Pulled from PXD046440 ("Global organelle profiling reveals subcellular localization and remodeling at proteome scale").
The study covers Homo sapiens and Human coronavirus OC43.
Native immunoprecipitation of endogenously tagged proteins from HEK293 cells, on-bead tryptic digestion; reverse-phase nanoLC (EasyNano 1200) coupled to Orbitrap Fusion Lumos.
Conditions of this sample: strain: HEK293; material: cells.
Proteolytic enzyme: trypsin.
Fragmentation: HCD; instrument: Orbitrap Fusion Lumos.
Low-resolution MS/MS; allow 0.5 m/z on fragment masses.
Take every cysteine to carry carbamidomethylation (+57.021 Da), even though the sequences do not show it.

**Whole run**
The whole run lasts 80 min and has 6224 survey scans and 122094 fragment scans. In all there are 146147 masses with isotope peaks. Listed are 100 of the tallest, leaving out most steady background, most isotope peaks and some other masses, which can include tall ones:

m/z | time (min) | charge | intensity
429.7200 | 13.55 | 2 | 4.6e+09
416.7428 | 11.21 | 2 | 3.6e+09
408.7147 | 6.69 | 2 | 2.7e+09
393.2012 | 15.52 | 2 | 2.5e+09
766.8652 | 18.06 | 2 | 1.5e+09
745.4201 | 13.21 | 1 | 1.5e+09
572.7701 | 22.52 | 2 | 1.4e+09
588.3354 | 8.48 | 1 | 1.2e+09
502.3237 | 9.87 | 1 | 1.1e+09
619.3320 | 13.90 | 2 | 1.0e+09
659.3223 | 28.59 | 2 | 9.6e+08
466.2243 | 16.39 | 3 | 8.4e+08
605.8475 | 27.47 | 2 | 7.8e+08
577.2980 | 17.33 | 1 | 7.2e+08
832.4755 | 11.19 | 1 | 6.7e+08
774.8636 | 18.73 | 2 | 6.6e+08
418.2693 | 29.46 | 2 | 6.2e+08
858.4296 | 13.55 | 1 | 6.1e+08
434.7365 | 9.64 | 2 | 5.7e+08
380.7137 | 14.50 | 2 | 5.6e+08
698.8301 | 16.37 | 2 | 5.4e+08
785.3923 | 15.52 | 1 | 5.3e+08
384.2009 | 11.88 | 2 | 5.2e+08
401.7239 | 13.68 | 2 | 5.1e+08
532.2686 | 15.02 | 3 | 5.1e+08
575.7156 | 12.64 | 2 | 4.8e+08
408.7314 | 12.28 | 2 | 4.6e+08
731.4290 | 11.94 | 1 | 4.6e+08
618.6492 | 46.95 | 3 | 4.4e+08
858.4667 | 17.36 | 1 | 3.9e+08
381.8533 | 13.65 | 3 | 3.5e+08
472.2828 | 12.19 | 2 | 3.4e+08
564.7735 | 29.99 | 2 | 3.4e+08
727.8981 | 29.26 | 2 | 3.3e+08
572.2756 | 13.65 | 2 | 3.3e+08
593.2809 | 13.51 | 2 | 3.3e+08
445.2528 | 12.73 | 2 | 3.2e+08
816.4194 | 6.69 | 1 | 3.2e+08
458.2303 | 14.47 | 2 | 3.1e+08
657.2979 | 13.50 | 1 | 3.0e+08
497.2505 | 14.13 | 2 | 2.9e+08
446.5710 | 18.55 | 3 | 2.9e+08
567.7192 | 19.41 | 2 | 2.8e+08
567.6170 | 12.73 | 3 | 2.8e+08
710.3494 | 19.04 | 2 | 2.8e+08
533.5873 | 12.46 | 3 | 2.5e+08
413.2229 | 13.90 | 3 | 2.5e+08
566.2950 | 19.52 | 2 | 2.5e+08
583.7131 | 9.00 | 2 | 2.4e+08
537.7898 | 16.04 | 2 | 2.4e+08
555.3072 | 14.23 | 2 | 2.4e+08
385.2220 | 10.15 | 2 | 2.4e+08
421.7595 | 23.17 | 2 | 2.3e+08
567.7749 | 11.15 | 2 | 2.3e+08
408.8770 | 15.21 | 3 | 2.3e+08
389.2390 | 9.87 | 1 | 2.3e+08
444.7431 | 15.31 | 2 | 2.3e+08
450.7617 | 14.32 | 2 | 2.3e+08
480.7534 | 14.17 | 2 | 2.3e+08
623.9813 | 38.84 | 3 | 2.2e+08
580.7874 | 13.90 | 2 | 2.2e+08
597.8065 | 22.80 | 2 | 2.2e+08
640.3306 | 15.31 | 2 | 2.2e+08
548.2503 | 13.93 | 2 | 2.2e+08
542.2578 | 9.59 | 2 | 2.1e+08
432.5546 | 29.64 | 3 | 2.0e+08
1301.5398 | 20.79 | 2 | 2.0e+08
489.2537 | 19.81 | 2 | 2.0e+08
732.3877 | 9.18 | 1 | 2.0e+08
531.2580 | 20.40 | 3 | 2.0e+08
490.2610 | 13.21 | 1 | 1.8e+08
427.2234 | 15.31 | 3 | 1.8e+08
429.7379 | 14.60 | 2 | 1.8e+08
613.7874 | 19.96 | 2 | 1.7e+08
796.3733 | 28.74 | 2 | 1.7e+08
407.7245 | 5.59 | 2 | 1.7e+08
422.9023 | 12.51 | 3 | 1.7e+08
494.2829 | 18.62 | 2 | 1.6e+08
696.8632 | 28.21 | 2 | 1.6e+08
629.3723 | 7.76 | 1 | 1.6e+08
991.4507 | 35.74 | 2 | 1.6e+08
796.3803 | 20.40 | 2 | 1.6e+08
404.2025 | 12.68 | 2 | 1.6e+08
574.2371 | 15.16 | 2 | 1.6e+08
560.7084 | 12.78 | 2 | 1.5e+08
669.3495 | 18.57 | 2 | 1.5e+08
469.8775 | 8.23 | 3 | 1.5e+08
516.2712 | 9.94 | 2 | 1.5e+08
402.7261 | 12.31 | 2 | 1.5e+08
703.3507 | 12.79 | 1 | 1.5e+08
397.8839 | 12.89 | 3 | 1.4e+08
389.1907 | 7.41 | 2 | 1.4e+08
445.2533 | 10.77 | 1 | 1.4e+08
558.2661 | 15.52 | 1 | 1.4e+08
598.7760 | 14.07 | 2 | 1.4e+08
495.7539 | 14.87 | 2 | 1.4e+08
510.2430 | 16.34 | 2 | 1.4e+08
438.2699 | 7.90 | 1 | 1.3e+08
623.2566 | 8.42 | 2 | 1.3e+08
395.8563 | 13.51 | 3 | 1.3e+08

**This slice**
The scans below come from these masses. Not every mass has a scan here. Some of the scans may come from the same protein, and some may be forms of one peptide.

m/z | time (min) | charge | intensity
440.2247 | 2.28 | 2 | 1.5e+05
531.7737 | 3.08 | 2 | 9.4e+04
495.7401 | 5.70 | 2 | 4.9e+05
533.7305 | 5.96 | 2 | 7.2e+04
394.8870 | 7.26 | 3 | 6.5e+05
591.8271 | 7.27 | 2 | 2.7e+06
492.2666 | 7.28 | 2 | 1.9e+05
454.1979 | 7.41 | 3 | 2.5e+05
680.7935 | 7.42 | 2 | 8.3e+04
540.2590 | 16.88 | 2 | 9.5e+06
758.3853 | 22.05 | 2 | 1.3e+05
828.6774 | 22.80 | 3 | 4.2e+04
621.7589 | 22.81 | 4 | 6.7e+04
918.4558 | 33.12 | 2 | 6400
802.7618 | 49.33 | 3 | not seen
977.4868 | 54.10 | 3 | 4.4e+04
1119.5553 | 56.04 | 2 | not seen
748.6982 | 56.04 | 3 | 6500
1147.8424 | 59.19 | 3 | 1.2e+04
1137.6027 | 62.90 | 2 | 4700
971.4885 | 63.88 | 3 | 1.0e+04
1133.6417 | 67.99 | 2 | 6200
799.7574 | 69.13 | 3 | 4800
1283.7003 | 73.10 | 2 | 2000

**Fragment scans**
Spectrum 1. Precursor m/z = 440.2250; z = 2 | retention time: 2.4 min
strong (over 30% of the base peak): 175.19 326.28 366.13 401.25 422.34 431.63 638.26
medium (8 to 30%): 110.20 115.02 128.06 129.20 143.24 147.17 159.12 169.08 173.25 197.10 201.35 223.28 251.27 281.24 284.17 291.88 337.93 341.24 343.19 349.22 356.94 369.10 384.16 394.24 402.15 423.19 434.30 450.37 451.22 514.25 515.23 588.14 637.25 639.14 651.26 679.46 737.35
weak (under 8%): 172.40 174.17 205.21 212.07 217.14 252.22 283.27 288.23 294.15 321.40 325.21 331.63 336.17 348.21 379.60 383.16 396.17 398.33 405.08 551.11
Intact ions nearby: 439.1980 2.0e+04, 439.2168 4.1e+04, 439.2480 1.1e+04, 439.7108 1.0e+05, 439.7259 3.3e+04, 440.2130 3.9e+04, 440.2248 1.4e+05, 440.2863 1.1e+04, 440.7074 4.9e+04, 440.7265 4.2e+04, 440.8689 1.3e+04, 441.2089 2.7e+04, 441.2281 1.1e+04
Top candidate: GGNHIPER [secure]
Annotated peaks: 115.02 b2 | 175.19 y1 | 212.07 b3-NH3 | 326.28 y5²⁺ | 348.21 b4-H2O | 366.13 b4 | 384.16 y3-NH3 | 401.25 y3 | 402.15 y3 iso1 | 431.63 p-H2O²⁺ | 451.22 a5 | 514.25 y4 | 515.23 y4 iso1 | 651.26 y5

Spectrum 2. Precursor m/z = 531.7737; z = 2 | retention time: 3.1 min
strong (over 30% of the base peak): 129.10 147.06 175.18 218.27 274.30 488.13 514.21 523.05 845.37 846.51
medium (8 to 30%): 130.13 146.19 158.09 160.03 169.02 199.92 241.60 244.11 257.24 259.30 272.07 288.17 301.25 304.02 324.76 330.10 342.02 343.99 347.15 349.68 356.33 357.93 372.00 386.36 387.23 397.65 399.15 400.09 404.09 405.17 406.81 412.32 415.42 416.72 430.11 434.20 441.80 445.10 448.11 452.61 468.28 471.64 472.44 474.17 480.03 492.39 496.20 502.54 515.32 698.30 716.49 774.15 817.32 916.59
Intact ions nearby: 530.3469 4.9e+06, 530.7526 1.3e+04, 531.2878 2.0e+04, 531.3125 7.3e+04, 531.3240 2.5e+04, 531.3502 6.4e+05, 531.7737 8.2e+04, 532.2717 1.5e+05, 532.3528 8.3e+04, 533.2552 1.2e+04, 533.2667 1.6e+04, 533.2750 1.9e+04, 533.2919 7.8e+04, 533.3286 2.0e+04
Top candidate: REISETEAK [secure]
Annotated peaks: 129.10 a1 | 147.06 y1 | 218.27 y2 | 330.10 y3-NH3 | 347.15 y3 | 399.15 b3 | 448.11 y4 | 468.28 b4-H2O | 523.05 p-H2O²⁺ | 698.30 b6-H2O | 716.49 b6 | 845.37 b7 | 846.51 b7 iso1 | 916.59 b8

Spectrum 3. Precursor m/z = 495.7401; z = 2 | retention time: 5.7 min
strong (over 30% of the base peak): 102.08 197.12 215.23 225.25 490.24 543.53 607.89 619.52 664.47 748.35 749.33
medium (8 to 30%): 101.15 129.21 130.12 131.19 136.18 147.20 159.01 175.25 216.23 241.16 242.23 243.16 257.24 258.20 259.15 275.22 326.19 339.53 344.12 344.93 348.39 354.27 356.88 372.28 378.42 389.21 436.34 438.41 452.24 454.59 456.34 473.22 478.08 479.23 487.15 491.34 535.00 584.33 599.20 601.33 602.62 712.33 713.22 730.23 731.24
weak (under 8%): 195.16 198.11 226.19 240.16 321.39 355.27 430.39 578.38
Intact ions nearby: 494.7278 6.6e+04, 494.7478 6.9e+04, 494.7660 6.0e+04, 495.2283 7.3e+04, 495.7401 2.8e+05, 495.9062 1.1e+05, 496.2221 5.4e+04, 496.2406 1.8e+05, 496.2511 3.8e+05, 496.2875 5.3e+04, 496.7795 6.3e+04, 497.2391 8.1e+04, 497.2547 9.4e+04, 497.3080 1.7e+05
Top candidate: ELEETNQK [secure]
Annotated peaks: 102.08 a1 | 147.20 y1 | 215.23 a2 | 225.25 b2-H2O | 243.16 b2 | 257.24 y2-H2O | 275.22 y2 | 344.12 a3 | 354.27 b3-H2O | 372.28 b3 | 389.21 y3 | 473.22 y4-NH3 or a4 | 490.24 y4 | 491.34 y4 iso1 | 584.33 b5-H2O | 601.33 y5-H2O | 619.52 y5 | 748.35 y6 | 749.33 y6 iso1

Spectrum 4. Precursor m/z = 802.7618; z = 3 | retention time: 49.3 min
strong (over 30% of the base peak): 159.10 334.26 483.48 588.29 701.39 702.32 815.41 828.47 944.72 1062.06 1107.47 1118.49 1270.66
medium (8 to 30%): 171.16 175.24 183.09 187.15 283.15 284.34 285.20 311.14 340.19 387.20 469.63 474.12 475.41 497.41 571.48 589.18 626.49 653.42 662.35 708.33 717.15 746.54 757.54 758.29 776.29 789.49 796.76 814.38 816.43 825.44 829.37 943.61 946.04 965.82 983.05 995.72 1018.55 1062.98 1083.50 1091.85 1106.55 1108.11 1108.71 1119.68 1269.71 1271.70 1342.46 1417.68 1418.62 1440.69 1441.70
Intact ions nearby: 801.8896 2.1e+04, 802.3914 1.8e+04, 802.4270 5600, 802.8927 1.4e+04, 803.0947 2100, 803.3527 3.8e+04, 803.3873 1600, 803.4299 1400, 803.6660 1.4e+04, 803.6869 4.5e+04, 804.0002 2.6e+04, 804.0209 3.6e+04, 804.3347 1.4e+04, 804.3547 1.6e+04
Top candidate: AVLSAEQ[Deamidated]LRDEEVHAGLGELLR [uncertain]
Annotated peaks: 171.16 b2 | 175.24 y1 | 483.48 y9²⁺ | 571.48 b6 | 626.49 b18³⁺ | 662.35 y12²⁺ | 757.54 y7 | 825.44 b15²⁺ | 828.47 y8 | 829.37 y8 iso1 | 965.82 y9 | 983.05 y17²⁺ | 1018.55 y18²⁺ | 1062.06 y19²⁺ | 1118.49 y20²⁺

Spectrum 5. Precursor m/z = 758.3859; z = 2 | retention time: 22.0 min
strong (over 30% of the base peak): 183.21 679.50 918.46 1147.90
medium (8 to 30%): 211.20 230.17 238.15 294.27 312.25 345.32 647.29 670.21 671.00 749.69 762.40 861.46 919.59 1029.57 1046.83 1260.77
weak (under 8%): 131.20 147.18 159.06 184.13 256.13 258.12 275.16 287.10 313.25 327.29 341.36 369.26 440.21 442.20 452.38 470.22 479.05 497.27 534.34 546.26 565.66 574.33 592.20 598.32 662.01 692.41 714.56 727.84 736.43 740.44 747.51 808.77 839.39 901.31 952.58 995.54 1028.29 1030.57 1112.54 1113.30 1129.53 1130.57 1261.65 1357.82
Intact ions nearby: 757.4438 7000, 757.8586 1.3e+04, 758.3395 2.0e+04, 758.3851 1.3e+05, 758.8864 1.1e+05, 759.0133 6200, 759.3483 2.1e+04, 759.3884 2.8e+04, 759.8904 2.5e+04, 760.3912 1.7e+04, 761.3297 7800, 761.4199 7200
Top candidate: GTPITQGVDTSNPTK [secure]
Annotated peaks: 131.20 a2 | 147.18 y1 | 159.06 b2 | 230.17 y2-H2O | 238.15 b3-H2O | 256.13 b3 | 327.29 y3-H2O | 341.36 a4 | 345.32 y3 | 369.26 b4 | 452.38 b5-H2O | 470.22 b5 | 546.26 y5 | 574.33 y11²⁺ | 598.32 b6 | 647.29 y6 | 679.50 y13²⁺ | 736.43 b8-H2O | 749.69 p-H2O²⁺ | 762.40 y7 | 861.46 y8 | 918.46 y9 | 919.59 y9 iso1 | 952.58 b10-H2O | 1029.57 y10-NH3 or a11 | 1046.83 y10 | 1129.53 y11-H2O | 1130.57 y11-NH3 | 1147.90 y11 | 1260.77 y12 | 1261.65 y12 iso1 | 1357.82 y13

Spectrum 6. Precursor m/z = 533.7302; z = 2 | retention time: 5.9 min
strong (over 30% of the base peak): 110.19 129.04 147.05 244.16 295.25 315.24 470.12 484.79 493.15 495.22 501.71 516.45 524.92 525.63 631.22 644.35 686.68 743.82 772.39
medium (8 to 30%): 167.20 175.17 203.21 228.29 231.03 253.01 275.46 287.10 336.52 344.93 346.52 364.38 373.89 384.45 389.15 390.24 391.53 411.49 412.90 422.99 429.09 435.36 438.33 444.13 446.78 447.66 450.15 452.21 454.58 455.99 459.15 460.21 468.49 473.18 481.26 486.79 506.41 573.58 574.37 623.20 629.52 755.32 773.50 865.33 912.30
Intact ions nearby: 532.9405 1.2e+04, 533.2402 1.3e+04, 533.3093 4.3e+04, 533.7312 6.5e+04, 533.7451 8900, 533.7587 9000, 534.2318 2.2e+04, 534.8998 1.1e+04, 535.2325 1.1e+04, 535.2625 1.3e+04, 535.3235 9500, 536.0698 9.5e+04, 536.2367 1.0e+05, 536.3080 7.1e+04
Top candidate: M[Oxidation]M[Oxidation]QAEEAPK [secure]
Annotated peaks: 129.04 y1-H2O | 147.05 y1 | 244.16 y2 | 315.24 y3 | 444.13 y4 | 460.21 y8²⁺ | 524.92 p-H2O²⁺ | 623.20 b5 | 644.35 y6 | 755.32 y7-NH3 | 772.39 y7 | 773.50 y7 iso1

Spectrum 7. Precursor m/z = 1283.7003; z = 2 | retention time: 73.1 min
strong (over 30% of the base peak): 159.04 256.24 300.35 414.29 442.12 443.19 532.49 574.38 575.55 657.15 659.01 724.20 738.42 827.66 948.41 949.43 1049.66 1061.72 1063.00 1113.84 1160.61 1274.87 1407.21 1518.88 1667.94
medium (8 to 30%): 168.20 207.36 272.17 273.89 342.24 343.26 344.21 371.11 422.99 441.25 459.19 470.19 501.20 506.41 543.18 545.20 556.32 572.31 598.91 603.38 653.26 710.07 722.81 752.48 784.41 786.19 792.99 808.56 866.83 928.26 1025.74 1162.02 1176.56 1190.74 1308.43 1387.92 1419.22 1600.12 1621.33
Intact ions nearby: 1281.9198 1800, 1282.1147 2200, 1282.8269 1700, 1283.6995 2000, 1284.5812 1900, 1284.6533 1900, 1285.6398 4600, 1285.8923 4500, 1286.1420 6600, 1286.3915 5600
Top candidate: AALWIGTTSFMILVLPVVFETEK as its M+1 isotope [probable]
Annotated peaks: 159.04 W immonium | 256.24 b3 | 414.29 a4 | 442.12 b4 | 506.41 y4 | 653.26 y5 | 752.48 y6 | 948.41 y8 | 1061.72 y9 | 1063.00 y19²⁺ | 1160.61 y10

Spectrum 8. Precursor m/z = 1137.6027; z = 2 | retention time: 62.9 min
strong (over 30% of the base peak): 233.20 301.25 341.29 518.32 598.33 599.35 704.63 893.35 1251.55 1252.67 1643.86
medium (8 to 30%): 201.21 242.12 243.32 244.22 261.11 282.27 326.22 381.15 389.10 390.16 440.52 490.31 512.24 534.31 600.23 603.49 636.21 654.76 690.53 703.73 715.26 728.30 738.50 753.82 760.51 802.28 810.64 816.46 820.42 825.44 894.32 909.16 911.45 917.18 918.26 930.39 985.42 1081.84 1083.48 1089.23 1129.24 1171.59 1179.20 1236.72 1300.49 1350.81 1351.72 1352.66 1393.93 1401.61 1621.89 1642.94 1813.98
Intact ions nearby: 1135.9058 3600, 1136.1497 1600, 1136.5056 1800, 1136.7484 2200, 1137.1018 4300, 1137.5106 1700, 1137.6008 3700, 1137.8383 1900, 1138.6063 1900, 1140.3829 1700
Top candidate: FLEAGIYEVPIIITDSGN[Deamidated]PPK [favoured]
Annotated peaks: 233.20 a2 | 244.22 y2 | 261.11 b2 | 341.29 y3 | 390.16 b3 | 490.31 a5 | 518.32 b5 | 715.26 y7 | 816.46 y8 | 911.45 y9-H2O | 1252.67 y12 | 1351.72 y13 | 1352.66 y13 iso1 | 1643.86 y15 | 1813.98 y17

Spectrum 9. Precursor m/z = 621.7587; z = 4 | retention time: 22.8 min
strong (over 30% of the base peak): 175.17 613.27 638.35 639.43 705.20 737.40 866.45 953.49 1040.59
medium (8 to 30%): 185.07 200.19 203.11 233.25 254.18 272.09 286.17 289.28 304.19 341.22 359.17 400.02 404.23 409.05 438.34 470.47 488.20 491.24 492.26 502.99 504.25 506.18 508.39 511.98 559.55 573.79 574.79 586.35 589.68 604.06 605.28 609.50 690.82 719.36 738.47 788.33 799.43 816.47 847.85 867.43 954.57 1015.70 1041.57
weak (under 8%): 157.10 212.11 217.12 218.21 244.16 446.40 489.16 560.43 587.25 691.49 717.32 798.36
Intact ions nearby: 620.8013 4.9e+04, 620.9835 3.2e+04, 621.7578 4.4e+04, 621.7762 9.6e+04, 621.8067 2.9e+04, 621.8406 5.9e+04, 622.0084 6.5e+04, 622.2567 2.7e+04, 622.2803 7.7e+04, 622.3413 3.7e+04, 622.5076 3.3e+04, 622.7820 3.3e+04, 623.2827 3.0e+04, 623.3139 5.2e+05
Top candidate: ICDCYHCHVYPYPNTAEER [secure]
Annotated peaks: 157.10 y1-H2O | 175.17 y1 | 217.12 y3²⁺ | 286.17 y2-H2O | 304.19 y2 | 470.47 b10³⁺ | 504.25 y4 | 573.79 b8²⁺ | 605.28 y5 | 705.20 b10²⁺ | 719.36 y6 | 798.36 y7-H2O | 799.43 y7-NH3 | 816.47 y7

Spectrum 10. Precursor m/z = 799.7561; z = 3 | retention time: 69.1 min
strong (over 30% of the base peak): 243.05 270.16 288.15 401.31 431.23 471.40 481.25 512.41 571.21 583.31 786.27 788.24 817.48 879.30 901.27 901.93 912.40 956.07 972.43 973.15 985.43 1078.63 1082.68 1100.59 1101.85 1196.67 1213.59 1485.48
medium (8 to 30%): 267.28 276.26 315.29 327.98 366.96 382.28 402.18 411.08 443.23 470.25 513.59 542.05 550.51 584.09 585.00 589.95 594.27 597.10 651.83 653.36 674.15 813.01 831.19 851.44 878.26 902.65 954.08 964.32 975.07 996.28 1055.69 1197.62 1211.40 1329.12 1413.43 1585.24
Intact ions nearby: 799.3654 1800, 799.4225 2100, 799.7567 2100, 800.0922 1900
Top candidate: ASELPVSEVASILQADLQNGLNK as its M+1 isotope [favoured]; alternatively ASELPVSEVASILQADLQN[Deamidated]GLNK [outside chance]
Annotated peaks, assuming the first: 243.05 y2-H2O | 270.16 b3-H2O | 288.15 b3 | 401.31 b4 | 431.23 y4 | 470.25 a5 | 583.31 b12-H2O²⁺ | 597.10 b6 | 786.27 y7 | 901.27 y8 | 912.40 b9 | 972.43 y9 | 1100.59 y10 | 1213.59 y11

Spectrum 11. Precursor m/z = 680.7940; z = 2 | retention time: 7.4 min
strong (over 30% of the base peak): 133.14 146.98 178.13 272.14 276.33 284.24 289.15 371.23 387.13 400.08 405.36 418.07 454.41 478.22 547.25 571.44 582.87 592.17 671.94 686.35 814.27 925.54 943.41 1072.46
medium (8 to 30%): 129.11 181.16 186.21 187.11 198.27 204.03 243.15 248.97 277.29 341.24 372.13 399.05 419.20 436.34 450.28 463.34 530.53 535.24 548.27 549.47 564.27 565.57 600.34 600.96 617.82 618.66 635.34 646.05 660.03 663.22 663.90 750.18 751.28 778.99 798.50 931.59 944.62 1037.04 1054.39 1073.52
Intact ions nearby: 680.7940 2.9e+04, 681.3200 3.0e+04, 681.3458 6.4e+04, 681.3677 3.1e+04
Top candidate: CQEEQDSLSHK [secure]
Annotated peaks: 129.11 y1-H2O | 133.14 a1 | 146.98 y1 | 272.14 b2-NH3 | 284.24 y2 | 289.15 b2 | 371.23 y3 | 400.08 b3-H2O | 418.07 b3 | 547.25 b4 | 548.27 b4 iso1 | 571.44 y5 | 600.96 y10²⁺ | 671.94 p-H2O²⁺ | 686.35 y6 | 814.27 y7 | 943.41 y8 | 1054.39 y9-H2O | 1072.46 y9 | 1073.52 y9 iso1

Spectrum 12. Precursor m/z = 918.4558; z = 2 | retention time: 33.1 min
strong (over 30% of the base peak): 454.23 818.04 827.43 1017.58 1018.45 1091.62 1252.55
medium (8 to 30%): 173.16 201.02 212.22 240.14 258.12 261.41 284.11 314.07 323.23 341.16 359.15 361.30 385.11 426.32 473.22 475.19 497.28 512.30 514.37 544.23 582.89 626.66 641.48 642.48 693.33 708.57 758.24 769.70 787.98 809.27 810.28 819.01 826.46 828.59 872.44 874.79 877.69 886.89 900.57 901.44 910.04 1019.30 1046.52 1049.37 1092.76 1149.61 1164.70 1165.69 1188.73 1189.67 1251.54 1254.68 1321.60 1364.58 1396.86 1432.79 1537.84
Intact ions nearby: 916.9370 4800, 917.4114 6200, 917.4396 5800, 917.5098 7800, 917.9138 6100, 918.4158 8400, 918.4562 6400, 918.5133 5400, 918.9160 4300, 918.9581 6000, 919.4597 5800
Top candidate: EQTLISM[Oxidation]PYHVCTLK [secure]
Annotated peaks: 240.14 b2-H2O | 258.12 b2 | 341.16 b3-H2O | 359.15 b3 | 361.30 y3 | 454.23 b4-H2O | 582.89 y9²⁺ | 1017.58 y8 | 1164.70 y9 | 1251.54 y10 | 1364.58 y11

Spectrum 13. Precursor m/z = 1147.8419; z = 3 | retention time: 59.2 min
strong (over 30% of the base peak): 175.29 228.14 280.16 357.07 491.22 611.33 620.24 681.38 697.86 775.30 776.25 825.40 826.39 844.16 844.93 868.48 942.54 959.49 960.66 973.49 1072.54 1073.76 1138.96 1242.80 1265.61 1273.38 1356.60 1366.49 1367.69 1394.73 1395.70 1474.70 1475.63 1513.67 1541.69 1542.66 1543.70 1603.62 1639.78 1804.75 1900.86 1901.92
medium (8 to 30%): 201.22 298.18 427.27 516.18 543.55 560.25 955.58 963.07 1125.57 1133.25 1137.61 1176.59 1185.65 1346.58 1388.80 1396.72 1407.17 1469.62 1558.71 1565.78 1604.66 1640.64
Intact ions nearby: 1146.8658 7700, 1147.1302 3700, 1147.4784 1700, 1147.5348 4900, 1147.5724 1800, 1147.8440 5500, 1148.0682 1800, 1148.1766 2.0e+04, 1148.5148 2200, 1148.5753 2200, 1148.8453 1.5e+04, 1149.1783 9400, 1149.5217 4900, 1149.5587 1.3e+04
Top candidate: RNVEFEPTYEEFPSLESDSLLDYSCMQR [probable]
Annotated peaks: 175.29 y1 | 681.38 y5 | 697.86 b11²⁺ | 775.30 b6 | 844.16 y6 | 955.58 b8-H2O | 959.49 y7 | 960.66 y7 iso1 | 973.49 b8 | 1072.54 y8 | 1176.59 b20-H2O²⁺ | 1185.65 y9 or b20²⁺ | 1265.61 b10 | 1394.73 b11 | 1395.70 b11 iso1 | 1474.70 y12 | 1475.63 y12 iso1 | 1541.69 b12 | 1542.66 b12 iso1 | 1603.62 y13 | 1604.66 y13 iso1 | 1900.86 y16 | 1901.92 y16 iso1

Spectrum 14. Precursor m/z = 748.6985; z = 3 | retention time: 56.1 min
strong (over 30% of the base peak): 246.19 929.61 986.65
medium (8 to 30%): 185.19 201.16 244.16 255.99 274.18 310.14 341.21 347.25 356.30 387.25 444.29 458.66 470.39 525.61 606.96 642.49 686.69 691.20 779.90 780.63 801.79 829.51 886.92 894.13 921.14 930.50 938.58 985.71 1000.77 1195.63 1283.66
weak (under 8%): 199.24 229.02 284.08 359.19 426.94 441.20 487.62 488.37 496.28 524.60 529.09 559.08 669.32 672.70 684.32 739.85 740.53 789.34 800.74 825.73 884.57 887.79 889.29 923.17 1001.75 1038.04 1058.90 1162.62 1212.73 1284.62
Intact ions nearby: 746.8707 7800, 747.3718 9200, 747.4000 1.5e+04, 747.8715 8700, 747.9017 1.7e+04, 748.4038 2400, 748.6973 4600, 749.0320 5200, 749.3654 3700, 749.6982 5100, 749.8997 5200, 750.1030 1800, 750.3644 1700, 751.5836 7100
Top candidate: CLIAEVWCPEADLQDLRR [secure]
Annotated peaks: 246.19 a2 | 274.18 b2 | 359.19 a3 | 387.25 b3 | 444.29 y3 | 458.66 y11³⁺ or y7²⁺ | 606.96 y10²⁺ | 800.74 y6 | 829.51 y13²⁺ | 894.13 y14²⁺ | 929.61 y15²⁺ | 986.65 y8 | 1212.73 y10

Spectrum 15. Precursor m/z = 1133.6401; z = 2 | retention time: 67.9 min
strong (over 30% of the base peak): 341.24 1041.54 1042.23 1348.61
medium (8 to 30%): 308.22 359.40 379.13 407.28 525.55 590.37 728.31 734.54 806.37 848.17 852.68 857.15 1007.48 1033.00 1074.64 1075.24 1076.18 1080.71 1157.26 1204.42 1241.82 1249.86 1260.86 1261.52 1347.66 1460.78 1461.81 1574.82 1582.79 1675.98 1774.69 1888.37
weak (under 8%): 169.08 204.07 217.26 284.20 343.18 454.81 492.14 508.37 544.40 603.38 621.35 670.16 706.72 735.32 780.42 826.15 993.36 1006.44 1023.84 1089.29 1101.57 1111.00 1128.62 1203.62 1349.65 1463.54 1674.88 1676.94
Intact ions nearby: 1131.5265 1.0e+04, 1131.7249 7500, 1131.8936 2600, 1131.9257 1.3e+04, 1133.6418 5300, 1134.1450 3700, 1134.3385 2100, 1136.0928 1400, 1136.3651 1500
Top candidate: unidentified

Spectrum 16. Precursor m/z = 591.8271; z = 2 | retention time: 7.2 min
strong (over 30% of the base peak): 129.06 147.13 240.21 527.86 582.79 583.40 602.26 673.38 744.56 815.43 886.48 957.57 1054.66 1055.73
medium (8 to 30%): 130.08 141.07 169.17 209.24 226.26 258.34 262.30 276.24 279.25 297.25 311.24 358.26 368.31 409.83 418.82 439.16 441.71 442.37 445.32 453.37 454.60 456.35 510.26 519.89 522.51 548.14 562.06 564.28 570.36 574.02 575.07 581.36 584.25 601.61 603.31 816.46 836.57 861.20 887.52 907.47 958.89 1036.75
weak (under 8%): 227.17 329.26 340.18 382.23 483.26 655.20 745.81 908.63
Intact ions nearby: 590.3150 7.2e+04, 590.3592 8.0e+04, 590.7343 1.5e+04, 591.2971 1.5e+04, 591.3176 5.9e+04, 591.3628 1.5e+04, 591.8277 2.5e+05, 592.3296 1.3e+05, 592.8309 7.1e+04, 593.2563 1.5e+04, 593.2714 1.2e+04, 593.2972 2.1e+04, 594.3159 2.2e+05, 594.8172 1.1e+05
Top candidate: KPAAAAAPGTAEK [secure]
Annotated peaks: 129.06 y1-H2O | 147.13 y1 | 209.24 b2-NH3 | 226.26 b2 | 276.24 y2 | 279.25 b3-H2O | 297.25 b3 | 329.26 y3-H2O | 340.18 a4 | 368.31 b4 | 439.16 b5 | 510.26 b6 | 527.86 y12²⁺ | 564.28 b7-NH3 | 581.36 b7 | 582.79 p-H2O²⁺ | 602.26 y6 | 603.31 y6 iso1 | 655.20 y7-H2O | 673.38 y7 | 744.56 y8 | 815.43 y9 | 816.46 y9 iso1 | 836.57 b10 | 886.48 y10 | 887.52 y10 iso1 | 907.47 b11 | 908.63 b11 iso1 | 957.57 y11 | 1054.66 y12 | 1055.73 y12 iso1

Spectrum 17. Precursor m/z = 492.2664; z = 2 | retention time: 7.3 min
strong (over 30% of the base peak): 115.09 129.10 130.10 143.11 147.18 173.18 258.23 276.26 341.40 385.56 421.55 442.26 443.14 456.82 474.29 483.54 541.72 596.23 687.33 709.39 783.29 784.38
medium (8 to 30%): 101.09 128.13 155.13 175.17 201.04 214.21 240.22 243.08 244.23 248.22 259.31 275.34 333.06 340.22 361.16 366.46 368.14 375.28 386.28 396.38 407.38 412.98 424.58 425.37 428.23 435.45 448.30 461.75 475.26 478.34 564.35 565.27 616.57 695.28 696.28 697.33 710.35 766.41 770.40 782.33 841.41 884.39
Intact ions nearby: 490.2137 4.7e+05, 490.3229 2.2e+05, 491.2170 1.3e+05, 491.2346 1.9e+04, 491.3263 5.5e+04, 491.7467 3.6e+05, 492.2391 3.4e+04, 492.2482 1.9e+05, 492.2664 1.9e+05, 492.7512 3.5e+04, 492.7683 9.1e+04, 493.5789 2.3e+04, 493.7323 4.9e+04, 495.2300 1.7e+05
Top candidate: no reliable match

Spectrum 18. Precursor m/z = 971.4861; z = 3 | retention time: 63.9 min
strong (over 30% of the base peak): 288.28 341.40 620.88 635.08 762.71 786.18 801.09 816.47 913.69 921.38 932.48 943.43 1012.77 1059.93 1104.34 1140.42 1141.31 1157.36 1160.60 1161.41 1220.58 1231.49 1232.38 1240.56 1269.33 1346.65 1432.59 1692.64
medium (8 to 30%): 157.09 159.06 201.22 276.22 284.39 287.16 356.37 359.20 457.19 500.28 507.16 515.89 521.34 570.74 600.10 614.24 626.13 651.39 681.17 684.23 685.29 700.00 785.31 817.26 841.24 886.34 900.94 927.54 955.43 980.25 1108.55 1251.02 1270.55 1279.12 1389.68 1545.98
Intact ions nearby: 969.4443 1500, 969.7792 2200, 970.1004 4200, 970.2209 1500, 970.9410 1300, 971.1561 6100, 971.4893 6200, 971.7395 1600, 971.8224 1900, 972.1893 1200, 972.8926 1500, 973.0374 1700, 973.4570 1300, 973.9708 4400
Top candidate: KPSETQELVQQVLSLATQ[Deamidated]DSDNPDLR [uncertain]; alternatively KPSETQELVQQ[Deamidated]VLSLATQDSDNPDLR [outside chance]; alternatively KPSETQELVQQVLSLATQDSDN[Deamidated]PDLR [outside chance]; alternatively KPSETQELVQQVLSLATQDSDNPDLR as its M+1 isotope [outside chance]
Annotated peaks, assuming the first: 157.09 y1-H2O or b3²⁺ | 288.28 y2 | 457.19 b8²⁺ | 500.28 y4 | 507.16 b9²⁺ | 570.74 b10²⁺ | 614.24 y5 | 635.08 b11²⁺ | 684.23 b12²⁺ | 816.47 y7 | 841.24 b15²⁺ | 1012.77 b9 | 1140.42 b10 | 1141.31 b10 iso1 | 1161.41 y10 | 1232.38 y11 | 1432.59 y13 | 1545.98 y14

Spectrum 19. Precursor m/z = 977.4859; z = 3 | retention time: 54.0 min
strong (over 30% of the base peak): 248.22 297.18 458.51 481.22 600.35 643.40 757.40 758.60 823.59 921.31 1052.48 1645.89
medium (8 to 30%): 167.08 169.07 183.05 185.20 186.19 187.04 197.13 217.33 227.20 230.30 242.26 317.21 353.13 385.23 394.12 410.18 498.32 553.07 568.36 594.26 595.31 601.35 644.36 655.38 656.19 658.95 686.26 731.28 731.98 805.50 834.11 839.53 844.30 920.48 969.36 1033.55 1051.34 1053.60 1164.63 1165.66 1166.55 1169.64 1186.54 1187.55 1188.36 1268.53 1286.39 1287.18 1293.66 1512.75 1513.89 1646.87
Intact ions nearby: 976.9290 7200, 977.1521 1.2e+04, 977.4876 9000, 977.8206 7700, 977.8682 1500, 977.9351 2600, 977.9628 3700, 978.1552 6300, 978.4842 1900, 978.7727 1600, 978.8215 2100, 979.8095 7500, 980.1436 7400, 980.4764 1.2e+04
Top candidate: MGQLGLGNQTDAVPSPAQIMYN[Deamidated]GQPITK [favoured]; alternatively MGQLGLGNQTDAVPSPAQIMYNGQ[Deamidated]PITK [outside chance]; alternatively MGQLGLGNQTDAVPSPAQ[Deamidated]IMYNGQPITK [outside chance]
Same sequence; the site is what is uncertain.
Annotated peaks, assuming the first: 248.22 y2 | 317.21 b3 | 458.51 y4 | 568.36 y5-H2O | 600.35 b6 | 601.35 b6 iso1 | 643.40 y6 | 823.59 y15²⁺ | 921.31 y8 | 1052.48 y9 | 1053.60 y9 iso1 | 1165.66 y10 | 1166.55 y22²⁺ | 1169.64 b12-NH3 | 1186.54 b12 | 1293.66 y11 | 1645.89 y15 | 1646.87 y15 iso1

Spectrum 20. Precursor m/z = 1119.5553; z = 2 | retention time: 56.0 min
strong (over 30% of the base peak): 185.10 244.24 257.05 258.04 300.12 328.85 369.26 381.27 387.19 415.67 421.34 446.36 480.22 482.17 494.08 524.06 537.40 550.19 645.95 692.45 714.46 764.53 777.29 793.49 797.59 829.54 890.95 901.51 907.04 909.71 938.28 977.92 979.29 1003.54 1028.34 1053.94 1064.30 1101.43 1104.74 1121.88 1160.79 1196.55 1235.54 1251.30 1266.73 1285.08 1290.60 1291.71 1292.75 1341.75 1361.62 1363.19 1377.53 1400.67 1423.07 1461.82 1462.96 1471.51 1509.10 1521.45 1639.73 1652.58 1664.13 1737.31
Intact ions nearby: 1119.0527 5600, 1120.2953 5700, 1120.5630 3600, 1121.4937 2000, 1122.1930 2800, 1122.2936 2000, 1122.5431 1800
Top candidate: no peptide assigned

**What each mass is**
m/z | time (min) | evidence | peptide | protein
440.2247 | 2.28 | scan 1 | GGNHIPER | DUSP11
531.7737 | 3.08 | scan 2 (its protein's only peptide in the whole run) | REISETEAK | TFE3 (rests on one peptide)
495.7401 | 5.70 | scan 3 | ELEETNQK | CDR2
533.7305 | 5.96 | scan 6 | M[Oxidation]M[Oxidation]QAEEAPK | ATP2C1
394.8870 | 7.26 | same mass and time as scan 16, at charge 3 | KPAAAAAPGTAEK | SERPINH1
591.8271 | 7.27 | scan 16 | KPAAAAAPGTAEK | SERPINH1
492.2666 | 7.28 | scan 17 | unknown | -
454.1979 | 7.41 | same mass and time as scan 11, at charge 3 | CQEEQDSLSHK | CDR2
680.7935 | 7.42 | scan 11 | CQEEQDSLSHK | CDR2
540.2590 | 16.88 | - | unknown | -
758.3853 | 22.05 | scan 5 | GTPITQGVDTSNPTK | -
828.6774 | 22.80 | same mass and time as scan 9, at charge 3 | ICDCYHCHVYPYPNTAEER | ATP6V0A2
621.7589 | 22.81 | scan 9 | ICDCYHCHVYPYPNTAEER | ATP6V0A2
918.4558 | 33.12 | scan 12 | EQTLISM[Oxidation]PYHVCTLK | SEC63
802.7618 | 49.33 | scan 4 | AVLSAEQ[Deamidated]LRDEEVHAGLGELLR (uncertain) | SERPINH1, if the peptide is right
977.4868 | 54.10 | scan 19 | MGQLGLGNQTDAVPSPAQIMYN[Deamidated]GQPITK (site uncertain) | RCC2
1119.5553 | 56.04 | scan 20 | unknown | -
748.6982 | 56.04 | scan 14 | CLIAEVWCPEADLQDLRR | ATP6V0A2
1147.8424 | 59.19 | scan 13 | RNVEFEPTYEEFPSLESDSLLDYSCMQR | ATP6V0A2
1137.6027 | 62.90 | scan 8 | FLEAGIYEVPIIITDSGN[Deamidated]PPK (uncertain) | CDH2, if the peptide is right
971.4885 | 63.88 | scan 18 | KPSETQELVQQVLSLATQ[Deamidated]DSDNPDLR (only a guess) | AP2B1, if the peptide is right
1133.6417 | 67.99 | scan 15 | unknown | -
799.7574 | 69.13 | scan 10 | ASELPVSEVASILQADLQNGLNK as its M+1 isotope (uncertain) | ATP2C1, if the peptide is right
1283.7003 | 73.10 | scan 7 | AALWIGTTSFMILVLPVVFETEK as its M+1 isotope | TOMM22

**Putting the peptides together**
- Scans 3 and 11: 2 peptides of Cerebellar degeneration-related protein 2 (CDR2, Q01850). These scans cover residues 93-100 and 367-377 of its 454 residues.
- Scans 9, 13 and 14: 3 peptides of V-type proton ATPase 116 kDa subunit a 2 (ATP6V0A2, Q9Y487). These scans cover residues 141-168, 241-259 and 323-340 of its 856 residues.